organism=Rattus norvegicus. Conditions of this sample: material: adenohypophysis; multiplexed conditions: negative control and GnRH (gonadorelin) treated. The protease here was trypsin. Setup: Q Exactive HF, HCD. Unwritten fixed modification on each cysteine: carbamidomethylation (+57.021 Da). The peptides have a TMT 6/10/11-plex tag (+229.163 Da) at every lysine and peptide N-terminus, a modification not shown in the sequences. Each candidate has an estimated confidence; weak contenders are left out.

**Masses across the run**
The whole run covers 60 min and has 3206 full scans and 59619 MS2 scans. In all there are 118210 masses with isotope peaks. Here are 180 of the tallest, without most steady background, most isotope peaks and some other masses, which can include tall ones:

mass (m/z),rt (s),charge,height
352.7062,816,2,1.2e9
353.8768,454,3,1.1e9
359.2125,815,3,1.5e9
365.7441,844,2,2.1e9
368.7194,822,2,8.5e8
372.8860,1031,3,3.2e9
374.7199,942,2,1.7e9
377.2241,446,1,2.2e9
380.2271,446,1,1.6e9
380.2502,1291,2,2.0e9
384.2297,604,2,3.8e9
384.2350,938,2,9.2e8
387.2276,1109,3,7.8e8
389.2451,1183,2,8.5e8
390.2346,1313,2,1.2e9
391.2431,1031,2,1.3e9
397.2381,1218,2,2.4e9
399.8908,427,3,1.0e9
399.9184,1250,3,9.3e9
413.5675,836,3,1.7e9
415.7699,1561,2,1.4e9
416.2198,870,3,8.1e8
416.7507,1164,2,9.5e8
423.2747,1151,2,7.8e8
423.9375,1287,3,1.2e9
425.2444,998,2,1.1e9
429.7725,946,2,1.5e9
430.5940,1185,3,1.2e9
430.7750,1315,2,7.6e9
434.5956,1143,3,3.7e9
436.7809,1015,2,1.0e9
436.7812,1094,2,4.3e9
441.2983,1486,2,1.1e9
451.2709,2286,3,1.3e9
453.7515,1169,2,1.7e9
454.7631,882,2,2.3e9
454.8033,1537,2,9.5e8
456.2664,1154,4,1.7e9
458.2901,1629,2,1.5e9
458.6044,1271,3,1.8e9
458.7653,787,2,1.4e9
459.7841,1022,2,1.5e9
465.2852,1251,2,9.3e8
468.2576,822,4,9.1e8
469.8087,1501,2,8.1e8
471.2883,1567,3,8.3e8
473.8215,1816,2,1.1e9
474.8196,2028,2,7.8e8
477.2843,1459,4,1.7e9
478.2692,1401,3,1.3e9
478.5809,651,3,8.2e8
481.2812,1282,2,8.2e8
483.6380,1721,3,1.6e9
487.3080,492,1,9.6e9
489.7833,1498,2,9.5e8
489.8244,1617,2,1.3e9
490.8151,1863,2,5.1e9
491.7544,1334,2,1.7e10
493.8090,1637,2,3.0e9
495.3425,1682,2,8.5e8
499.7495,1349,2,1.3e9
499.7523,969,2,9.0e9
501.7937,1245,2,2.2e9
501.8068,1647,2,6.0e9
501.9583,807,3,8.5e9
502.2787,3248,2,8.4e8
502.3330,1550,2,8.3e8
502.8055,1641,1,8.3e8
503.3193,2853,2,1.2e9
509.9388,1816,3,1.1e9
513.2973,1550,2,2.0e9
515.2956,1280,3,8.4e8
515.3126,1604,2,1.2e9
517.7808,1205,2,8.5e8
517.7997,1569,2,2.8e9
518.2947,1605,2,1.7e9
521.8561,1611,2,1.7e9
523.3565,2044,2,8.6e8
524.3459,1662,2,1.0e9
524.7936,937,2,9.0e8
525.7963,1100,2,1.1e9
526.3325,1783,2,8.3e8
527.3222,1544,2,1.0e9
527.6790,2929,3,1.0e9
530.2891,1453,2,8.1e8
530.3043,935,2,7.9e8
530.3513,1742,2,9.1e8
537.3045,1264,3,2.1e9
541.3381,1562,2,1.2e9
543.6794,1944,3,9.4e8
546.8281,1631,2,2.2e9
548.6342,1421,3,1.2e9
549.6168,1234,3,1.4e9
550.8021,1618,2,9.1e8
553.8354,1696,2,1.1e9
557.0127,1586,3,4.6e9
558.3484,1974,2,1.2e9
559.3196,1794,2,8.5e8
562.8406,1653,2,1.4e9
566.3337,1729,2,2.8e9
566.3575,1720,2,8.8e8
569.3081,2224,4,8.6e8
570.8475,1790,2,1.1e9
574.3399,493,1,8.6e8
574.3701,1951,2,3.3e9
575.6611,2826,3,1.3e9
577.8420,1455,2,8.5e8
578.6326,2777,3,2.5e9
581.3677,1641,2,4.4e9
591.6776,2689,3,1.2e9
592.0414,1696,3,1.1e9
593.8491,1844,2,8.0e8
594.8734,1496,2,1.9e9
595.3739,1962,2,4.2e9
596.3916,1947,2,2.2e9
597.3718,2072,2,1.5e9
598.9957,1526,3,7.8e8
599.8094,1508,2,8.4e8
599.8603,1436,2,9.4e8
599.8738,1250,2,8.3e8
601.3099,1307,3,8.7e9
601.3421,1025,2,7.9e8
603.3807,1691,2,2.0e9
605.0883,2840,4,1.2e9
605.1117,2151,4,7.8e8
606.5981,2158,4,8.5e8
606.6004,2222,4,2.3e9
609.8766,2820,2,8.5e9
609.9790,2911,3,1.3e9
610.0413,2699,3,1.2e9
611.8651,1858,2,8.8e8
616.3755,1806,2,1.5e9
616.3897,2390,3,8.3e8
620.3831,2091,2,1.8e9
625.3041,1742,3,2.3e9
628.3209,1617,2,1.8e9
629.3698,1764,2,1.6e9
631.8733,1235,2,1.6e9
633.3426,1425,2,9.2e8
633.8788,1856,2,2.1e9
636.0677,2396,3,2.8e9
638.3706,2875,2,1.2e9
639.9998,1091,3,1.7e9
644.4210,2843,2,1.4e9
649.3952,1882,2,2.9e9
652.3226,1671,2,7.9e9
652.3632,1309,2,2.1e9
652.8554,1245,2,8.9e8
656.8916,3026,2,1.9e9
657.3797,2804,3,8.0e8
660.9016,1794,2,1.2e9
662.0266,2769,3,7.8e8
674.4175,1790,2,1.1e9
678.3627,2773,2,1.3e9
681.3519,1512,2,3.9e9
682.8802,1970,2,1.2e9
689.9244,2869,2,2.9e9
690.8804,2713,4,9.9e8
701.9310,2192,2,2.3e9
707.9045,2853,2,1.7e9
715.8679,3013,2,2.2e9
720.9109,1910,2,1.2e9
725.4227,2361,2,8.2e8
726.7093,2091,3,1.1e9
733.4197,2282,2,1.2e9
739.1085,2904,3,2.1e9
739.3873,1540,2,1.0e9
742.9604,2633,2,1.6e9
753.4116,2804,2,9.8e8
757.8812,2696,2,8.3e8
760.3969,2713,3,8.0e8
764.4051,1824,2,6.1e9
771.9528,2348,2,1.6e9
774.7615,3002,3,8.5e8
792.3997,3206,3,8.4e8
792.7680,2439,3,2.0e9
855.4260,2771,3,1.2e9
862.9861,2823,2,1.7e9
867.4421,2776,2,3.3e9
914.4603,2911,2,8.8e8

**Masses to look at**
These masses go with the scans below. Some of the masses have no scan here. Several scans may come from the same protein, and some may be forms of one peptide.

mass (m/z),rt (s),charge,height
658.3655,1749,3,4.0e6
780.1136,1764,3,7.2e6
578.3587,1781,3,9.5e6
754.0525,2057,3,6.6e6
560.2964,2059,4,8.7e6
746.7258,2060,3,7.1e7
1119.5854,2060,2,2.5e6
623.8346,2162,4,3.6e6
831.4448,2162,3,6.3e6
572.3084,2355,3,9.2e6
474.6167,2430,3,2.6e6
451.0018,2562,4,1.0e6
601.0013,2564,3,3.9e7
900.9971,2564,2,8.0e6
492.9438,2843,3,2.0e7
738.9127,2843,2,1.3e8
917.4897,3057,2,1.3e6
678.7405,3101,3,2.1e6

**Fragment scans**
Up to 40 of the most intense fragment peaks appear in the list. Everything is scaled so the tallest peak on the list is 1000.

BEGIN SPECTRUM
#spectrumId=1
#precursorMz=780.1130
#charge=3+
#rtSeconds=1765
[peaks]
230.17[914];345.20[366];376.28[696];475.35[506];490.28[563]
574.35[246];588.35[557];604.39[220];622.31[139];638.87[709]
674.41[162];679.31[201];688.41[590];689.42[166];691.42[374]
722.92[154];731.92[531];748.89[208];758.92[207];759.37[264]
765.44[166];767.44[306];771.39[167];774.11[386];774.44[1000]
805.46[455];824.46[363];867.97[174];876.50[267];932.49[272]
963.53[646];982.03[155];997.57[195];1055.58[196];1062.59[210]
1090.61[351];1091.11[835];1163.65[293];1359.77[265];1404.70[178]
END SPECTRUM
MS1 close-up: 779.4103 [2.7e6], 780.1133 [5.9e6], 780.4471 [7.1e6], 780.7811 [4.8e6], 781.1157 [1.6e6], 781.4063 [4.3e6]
Call: DYNKPVTVSANSEVK [0.99]
Explained peaks: 376.28 (y1) | 475.35 (y2) | 604.39 (y3) | 691.42 (y4) | 805.46 (y5) | 876.50 (y6) | 963.53 (y7) | 1062.59 (y8) | 1163.65 (y9) | 1359.77 (y11) | 997.57 (y14++) | 345.20 (b1) | 622.31 (b3) | 490.28 (b4++) | 588.35 (b6++) | 638.87 (b7++) | 688.41 (b8++) | 731.92 (b9++) | 767.44 (b10++) | 824.46 (b11++) | 867.97 (b12++) | 932.49 (b13++) | 982.03 (b14++) | 722.92 (b9-H2O++) | 758.92 (b10-NH3++) | 774.11 (p-H2O+++) | 774.44 (p-NH3+++) | 230.17 (cleaved tag)

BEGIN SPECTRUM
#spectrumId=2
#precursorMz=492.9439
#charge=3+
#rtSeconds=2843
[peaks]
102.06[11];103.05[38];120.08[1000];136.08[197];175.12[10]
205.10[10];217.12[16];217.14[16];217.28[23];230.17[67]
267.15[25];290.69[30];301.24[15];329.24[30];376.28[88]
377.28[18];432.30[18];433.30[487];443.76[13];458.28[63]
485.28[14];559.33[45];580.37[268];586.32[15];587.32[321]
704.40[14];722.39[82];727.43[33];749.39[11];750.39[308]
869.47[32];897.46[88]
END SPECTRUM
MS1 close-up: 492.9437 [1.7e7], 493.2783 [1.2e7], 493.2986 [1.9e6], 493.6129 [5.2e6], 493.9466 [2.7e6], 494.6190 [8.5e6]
Call: VEEYFFGK [0.99]
Explained peaks: 376.28 (y1) | 433.30 (y2) | 580.37 (y3) | 290.69 (y3++) | 727.43 (y4) | 329.24 (b1) | 458.28 (b2) | 587.32 (b3) | 750.39 (b4) | 897.46 (b5) | 301.24 (a1) | 559.33 (a3) | 722.39 (a4) | 869.47 (a5) | 205.10 (FG internal) | 102.06 (imm. E) | 120.08 (imm. F) | 136.08 (imm. Y) | 230.17 (cleaved tag)

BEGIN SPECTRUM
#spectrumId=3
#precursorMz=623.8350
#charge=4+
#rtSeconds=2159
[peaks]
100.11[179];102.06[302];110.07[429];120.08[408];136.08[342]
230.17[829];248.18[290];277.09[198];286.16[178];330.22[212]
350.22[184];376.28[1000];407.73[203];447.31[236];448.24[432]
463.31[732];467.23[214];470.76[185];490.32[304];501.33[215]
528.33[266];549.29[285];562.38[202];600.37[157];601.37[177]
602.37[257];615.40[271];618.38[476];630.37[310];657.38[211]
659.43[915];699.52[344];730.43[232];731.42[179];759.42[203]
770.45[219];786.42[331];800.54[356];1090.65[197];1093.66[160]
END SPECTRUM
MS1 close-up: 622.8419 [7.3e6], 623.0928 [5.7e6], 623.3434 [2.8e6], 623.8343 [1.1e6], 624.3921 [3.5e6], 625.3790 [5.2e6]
Call: TAVETTSGALEATENEPVSK [0.90]
Explained peaks: 376.28 (y1) | 463.31 (y2) | 562.38 (y3) | 659.43 (y4) | 330.22 (y4++) | 501.33 (b3) | 630.37 (b4) | 731.42 (b5) | 770.45 (y5-H2O) | 602.37 (a4) | 102.06 (imm. E) | 230.17 (cleaved tag)

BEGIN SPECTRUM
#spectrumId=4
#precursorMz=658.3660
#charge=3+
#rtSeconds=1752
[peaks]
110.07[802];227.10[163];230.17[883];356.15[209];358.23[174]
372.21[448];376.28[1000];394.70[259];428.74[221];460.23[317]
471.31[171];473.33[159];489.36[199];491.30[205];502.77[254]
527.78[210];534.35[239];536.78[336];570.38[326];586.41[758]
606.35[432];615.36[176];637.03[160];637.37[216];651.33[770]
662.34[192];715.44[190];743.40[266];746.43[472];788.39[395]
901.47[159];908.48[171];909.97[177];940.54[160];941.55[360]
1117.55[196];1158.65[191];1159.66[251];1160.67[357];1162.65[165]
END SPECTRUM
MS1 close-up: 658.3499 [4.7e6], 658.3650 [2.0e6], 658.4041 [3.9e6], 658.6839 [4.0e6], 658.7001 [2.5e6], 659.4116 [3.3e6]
Call: RGAEEM(+15.99)LPEEPLK [0.99]
Explained peaks: 376.28 (y1) | 489.36 (y2) | 586.41 (y3) | 941.55 (y6) | 460.23 (b6++) | 637.03 (p-CH4SO+++) | 356.15 (PEE internal) | 230.17 (cleaved tag) | 637.37 (p-CH4SO+++ 13C)

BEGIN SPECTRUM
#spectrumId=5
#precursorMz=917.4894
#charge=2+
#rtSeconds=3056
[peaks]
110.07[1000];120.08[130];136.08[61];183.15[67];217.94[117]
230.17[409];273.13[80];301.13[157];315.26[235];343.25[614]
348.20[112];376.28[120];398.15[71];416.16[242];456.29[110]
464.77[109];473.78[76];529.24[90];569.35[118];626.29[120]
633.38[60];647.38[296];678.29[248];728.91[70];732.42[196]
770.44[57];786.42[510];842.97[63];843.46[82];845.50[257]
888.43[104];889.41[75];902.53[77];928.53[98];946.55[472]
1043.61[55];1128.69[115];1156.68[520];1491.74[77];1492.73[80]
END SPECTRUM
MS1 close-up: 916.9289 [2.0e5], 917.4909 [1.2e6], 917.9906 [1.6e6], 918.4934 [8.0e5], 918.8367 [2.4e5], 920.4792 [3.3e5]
Call: LPEYITPIHYDLM [0.99]
Explained peaks: 678.29 (y5) | 888.43 (y7) | 343.25 (b1) | 569.35 (b3) | 732.42 (b4) | 845.50 (b5) | 946.55 (b6) | 1156.68 (b8) | 647.38 (b9++) | 728.91 (b10++) | 786.42 (b11++) | 842.97 (b12++) | 928.53 (b6-H2O) | 315.26 (a1) | 1128.69 (a8) | 273.13 (HY-CO internal) | 301.13 (HY internal) | 348.20 (PIH internal) | 416.16 (HYD internal) | 529.24 (IHYD internal) | 626.29 (PIHYD internal) | 110.07 (imm. H) | 136.08 (imm. Y) | 230.17 (cleaved tag) | 843.46 (b12++ 13C)

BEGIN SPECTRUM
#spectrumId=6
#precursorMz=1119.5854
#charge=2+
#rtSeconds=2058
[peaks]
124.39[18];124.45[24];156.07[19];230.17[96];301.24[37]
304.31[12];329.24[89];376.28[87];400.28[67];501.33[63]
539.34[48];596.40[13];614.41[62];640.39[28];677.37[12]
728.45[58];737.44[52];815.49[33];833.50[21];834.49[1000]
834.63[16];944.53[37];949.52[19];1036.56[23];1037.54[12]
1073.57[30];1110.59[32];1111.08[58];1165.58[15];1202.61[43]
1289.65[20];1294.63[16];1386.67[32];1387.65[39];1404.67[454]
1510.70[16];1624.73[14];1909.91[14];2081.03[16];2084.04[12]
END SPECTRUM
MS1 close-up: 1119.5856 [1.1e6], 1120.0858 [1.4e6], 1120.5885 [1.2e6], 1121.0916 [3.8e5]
Call: VATLNSEEESDPPTYK [0.99]
Explained peaks: 376.28 (y1) | 539.34 (y2) | 640.39 (y3) | 737.44 (y4) | 834.49 (y5) | 949.52 (y6) | 1036.56 (y7) | 1165.58 (y8) | 1294.63 (y9) | 1510.70 (y11) | 1909.91 (y15) | 329.24 (b1) | 400.28 (b2) | 501.33 (b3) | 614.41 (b4) | 728.45 (b5) | 815.49 (b6) | 944.53 (b7) | 1073.57 (b8) | 1202.61 (b9) | 1289.65 (b10) | 1404.67 (b11) | 596.40 (b4-H2O) | 1386.67 (b11-H2O) | 1387.65 (b11-NH3) | 301.24 (a1) | 1110.59 (p-H2O++) | 1111.08 (p-NH3++) | 230.17 (cleaved tag)

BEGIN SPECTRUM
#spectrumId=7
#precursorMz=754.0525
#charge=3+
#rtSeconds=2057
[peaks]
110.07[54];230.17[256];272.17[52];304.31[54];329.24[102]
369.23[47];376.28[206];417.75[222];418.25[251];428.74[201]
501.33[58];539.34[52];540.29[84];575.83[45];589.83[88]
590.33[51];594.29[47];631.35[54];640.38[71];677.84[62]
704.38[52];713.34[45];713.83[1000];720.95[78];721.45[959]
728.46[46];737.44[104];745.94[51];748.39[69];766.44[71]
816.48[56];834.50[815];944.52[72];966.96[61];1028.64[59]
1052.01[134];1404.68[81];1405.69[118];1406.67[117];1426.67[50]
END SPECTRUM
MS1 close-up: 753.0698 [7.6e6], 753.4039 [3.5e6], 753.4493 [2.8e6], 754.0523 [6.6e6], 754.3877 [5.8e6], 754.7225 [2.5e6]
Against scan 6, this peptide measures about 21.98 Da heavier. Recurring here: scan 6's b3, b5, b7, y1, y2, y3, y4 and y5. Moved by the same mass: scan 6's b11 to 1426.67.
Call: VATLNSEEESDPPTYK plus a sodium ion in place of a proton (+21.982 Da), site not determined [0.90]
Explained peaks: 376.28 (y1) | 539.34 (y2) | 640.38 (y3) | 737.44 (y4) | 369.23 (y4++) | 834.50 (y5) | 417.75 (y5++) | 594.29 (y8++) | 329.24 (b1) | 501.33 (b3) | 728.46 (b5) | 944.52 (b7) | 1426.67 (b11) | 816.48 (y5-H2O) | 748.39 (p-NH3+++) | 230.17 (cleaved tag)

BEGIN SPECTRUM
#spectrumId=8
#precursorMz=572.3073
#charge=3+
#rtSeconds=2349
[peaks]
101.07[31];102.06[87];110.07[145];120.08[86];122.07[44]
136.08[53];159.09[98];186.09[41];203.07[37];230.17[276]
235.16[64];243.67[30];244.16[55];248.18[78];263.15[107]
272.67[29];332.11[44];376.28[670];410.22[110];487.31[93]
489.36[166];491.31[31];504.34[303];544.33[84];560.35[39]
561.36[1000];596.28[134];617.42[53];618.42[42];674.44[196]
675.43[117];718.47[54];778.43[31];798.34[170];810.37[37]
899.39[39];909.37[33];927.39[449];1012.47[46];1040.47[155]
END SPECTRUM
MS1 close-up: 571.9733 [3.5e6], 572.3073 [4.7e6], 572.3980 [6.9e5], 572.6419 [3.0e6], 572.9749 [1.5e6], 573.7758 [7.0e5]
Call: SMM(+15.99)NTWTLQK isolated at M+1 [0.50]; or SM(+15.99)MNTWTLQK isolated at M+1 [0.50]
Positional isomers that this scan does not fully resolve.
Explained peaks, taking the likeliest candidate: 376.28 (y1) | 504.34 (y2) | 617.42 (y3) | 718.47 (y4) | 810.37 (b5) | 487.31 (y2-NH3) | 244.16 (y2-NH3++) | 101.07 (imm. Q) | 159.09 (imm. W) | 230.17 (cleaved tag)

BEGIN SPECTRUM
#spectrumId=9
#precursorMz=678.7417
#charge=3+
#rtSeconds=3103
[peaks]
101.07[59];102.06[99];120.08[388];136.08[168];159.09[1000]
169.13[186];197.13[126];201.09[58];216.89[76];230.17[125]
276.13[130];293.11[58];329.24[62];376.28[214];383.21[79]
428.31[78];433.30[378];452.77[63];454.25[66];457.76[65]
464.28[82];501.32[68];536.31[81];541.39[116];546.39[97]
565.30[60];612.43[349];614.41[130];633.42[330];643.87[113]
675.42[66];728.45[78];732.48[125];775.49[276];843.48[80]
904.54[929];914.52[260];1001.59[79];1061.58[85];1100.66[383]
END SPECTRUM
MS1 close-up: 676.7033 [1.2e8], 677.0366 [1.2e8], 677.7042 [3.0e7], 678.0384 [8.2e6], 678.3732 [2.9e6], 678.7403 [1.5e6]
Call: ASLINN(+0.98)AFQLVSIGK [0.95]
Explained peaks: 376.28 (y1) | 433.30 (y2) | 633.42 (y4) | 732.48 (y5) | 501.32 (b3) | 614.41 (b4) | 728.45 (b5) | 843.48 (b6) | 914.52 (b7) | 1061.58 (b8) | 101.07 (imm. Q) | 120.08 (imm. F) | 230.17 (cleaved tag)

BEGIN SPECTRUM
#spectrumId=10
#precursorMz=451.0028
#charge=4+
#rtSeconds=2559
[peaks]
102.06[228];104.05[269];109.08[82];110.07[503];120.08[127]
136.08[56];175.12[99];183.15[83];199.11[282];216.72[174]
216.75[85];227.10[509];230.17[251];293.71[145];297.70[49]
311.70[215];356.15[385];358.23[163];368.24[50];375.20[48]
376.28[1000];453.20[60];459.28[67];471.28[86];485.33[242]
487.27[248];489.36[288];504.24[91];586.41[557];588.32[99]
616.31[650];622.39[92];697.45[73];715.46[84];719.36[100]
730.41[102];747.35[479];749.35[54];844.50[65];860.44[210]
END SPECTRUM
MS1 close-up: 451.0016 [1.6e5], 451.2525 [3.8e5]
Compared with scan 4, this peptide measures about 172.09 Da lighter. Recurring here: scan 4's y1, y2 and y3.
Call: GAEEMLPEEPLK [0.99]
Explained peaks: 376.28 (y1) | 489.36 (y2) | 586.41 (y3) | 293.71 (y3++) | 715.46 (y4) | 844.50 (y5) | 471.28 (y6++) | 358.23 (b2) | 487.27 (b3) | 616.31 (b4) | 747.35 (b5) | 860.44 (b6) | 697.45 (y4-H2O) | 459.28 (a3) | 719.36 (a5) | 199.11 (PE-CO internal) | 227.10 (PE internal) | 356.15 (PEE internal) | 453.20 (PEEP internal) | 102.06 (imm. E) | 104.05 (imm. M) | 230.17 (cleaved tag)

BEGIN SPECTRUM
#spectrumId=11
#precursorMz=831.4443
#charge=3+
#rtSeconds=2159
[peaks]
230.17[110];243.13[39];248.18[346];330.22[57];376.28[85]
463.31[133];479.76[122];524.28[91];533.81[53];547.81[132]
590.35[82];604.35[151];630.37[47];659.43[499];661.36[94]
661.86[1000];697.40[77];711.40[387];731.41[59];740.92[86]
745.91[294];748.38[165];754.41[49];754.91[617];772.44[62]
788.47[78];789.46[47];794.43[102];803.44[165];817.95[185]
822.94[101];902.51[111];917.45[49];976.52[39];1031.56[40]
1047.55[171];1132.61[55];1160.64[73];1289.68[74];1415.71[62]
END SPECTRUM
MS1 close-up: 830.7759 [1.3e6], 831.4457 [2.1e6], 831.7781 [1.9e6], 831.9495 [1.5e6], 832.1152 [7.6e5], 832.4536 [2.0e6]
Same neutral mass as scan 3, at another charge and at about the same time. Shared peaks include that scan's b4, b5, y1, y2, y4 and y4++.
Call: TAVETTSGALEATENEPVSK [0.99]
Explained peaks: 376.28 (y1) | 463.31 (y2) | 659.43 (y4) | 330.22 (y4++) | 788.47 (y5) | 902.51 (y6) | 1031.56 (y7) | 1132.61 (y8) | 630.37 (b4) | 731.41 (b5) | 976.52 (b8) | 1047.55 (b9) | 1160.64 (b10) | 1289.68 (b11) | 230.17 (cleaved tag)

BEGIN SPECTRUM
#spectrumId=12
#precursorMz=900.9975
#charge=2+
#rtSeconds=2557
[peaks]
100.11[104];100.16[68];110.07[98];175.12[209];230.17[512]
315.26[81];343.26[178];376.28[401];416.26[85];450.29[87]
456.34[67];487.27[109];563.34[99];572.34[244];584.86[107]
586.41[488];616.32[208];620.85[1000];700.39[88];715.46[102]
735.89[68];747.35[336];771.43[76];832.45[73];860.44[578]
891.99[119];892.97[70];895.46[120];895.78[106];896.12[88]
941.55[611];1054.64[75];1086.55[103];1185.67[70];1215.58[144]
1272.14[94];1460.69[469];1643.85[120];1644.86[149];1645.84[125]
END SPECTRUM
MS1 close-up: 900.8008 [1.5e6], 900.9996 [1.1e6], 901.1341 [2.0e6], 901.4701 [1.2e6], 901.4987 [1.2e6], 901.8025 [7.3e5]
Same neutral mass as scan 10, at another charge and at about the same time. The peaks in common include that scan's b3, b4, b5, b6, y1, y3 and y4.
Call: GAEEMLPEEPLK [0.99]
Explained peaks: 376.28 (y1) | 586.41 (y3) | 715.46 (y4) | 941.55 (y6) | 1054.64 (y7) | 1185.67 (y8) | 487.27 (b3) | 616.32 (b4) | 747.35 (b5) | 860.44 (b6) | 1215.58 (b9) | 832.45 (a6) | 891.99 (p-H2O++) | 230.17 (cleaved tag)

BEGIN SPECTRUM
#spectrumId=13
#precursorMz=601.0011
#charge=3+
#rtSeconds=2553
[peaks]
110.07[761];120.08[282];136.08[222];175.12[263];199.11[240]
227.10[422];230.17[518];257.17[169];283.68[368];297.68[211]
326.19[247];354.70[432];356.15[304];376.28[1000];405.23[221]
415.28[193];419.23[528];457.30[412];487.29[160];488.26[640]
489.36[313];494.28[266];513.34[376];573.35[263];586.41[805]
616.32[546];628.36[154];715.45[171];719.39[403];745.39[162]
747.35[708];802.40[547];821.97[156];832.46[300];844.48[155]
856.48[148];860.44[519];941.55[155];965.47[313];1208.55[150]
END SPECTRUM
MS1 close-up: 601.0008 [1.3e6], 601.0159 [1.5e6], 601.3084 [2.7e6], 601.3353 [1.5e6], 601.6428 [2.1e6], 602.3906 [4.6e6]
The same neutral mass as scan 10, at another charge and at about the same time. Shared peaks include that scan's b4, b5, b6, y1, y2, y3 and y4.
Call: GAEEMLPEEPLK [0.99]
Explained peaks: 376.28 (y1) | 489.36 (y2) | 586.41 (y3) | 715.45 (y4) | 941.55 (y6) | 616.32 (b4) | 747.35 (b5) | 860.44 (b6) | 356.15 (PEE internal) | 230.17 (cleaved tag)
Probable second peptide in the scan: IGGHGGEYGEEALQR, 3+, precursor 601.31. Ions: 175.12 (y1) | 457.30 (b3) | 745.39 (y6) | 802.40 (y7) | 965.47 (y8) | 1208.55 (y11)

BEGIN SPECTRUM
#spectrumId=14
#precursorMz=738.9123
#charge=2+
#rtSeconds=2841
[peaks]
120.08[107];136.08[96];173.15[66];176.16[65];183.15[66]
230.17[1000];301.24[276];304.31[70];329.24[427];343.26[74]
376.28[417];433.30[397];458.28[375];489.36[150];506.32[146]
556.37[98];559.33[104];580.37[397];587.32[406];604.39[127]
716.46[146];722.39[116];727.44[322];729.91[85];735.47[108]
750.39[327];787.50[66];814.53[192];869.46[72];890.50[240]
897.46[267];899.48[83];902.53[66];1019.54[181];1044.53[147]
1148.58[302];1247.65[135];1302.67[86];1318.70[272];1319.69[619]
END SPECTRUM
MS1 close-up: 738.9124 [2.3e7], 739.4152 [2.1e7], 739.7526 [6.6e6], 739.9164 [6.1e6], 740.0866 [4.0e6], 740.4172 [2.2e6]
The same neutral mass as scan 2, at another charge and at about the same time. Recurring here: that scan's b2, b3, b4, b5, y1, y2, y3 and y4.
Call: VEEYFFGK [0.99]
Explained peaks: 376.28 (y1) | 433.30 (y2) | 580.37 (y3) | 727.44 (y4) | 890.50 (y5) | 1019.54 (y6) | 1148.58 (y7) | 329.24 (b1) | 458.28 (b2) | 587.32 (b3) | 750.39 (b4) | 897.46 (b5) | 1044.53 (b6) | 301.24 (a1) | 559.33 (a3) | 722.39 (a4) | 869.46 (a5) | 729.91 (p-H2O++) | 120.08 (imm. F) | 136.08 (imm. Y) | 230.17 (cleaved tag)

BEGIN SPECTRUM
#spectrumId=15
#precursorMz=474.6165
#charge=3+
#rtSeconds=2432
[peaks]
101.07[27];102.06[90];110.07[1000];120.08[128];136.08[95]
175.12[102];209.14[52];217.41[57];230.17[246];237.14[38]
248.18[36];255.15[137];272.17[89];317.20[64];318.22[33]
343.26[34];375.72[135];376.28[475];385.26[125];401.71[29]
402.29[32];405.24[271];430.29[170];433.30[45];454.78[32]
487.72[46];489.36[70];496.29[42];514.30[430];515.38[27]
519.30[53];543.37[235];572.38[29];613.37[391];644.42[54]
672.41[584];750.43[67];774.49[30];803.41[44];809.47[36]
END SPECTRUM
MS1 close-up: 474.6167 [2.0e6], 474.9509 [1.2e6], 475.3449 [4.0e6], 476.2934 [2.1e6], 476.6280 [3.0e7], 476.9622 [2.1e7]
Call: SLLEHVELPR [0.99]
Explained peaks: 175.12 (y1) | 272.17 (y2) | 385.26 (y3) | 514.30 (y4) | 613.37 (y5) | 750.43 (y6) | 375.72 (y6++) | 317.20 (b1) | 430.29 (b2) | 543.37 (b3) | 672.41 (b4) | 809.47 (b5) | 405.24 (b5++) | 454.78 (b6++) | 519.30 (b7++) | 255.15 (y2-NH3) | 496.29 (y4-H2O) | 402.29 (a2) | 515.38 (a3) | 644.42 (a4) | 209.14 (HV-CO internal) | 237.14 (HV internal) | 102.06 (imm. E) | 110.07 (imm. H) | 230.17 (cleaved tag)

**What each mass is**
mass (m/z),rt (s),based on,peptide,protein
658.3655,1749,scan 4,RGAEEM(+15.99)LPEEPLK,Erap1
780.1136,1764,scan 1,DYNKPVTVSANSEVK,Zfp638
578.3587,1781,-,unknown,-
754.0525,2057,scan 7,VATLNSEEESDPPTYK + a sodium ion in place of a proton (+21.982 Da) (site open),Hdlbp
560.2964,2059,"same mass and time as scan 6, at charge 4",VATLNSEEESDPPTYK,Hdlbp
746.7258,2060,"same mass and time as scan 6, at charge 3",VATLNSEEESDPPTYK,Hdlbp
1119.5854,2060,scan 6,VATLNSEEESDPPTYK,Hdlbp
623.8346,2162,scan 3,TAVETTSGALEATENEPVSK,Zfp638
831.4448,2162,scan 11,TAVETTSGALEATENEPVSK,Zfp638
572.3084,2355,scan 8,SMM(+15.99)NTWTLQK isolated at M+1 (site uncertain),Erap1
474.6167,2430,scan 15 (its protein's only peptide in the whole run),SLLEHVELPR,Dmtn (rests on one peptide)
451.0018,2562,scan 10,GAEEMLPEEPLK,Erap1
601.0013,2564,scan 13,GAEEMLPEEPLK,Erap1
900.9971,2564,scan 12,GAEEMLPEEPLK,Erap1
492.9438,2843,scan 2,VEEYFFGK,Erap1
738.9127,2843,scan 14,VEEYFFGK,Erap1
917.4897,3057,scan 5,LPEYITPIHYDLM,Erap1
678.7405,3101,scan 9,ASLINN(+0.98)AFQLVSIGK,Erap1

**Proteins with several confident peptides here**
- Scans 1, 3 and 11: 2 peptides of Zinc finger protein 638 (Zfp638, A0ABK0LYF2). These scans cover residues 947-961 and 972-991 of its 2017 residues.
- Scans 2, 4, 5, 8, 9, 10, 12, 13 and 14: 6 peptides of Endoplasmic reticulum aminopeptidase 1 (Erap1, Q9JJ22). These scans cover residues 43-55, 98-110, 385-392, 508-517 and 626-640 of its 930 residues.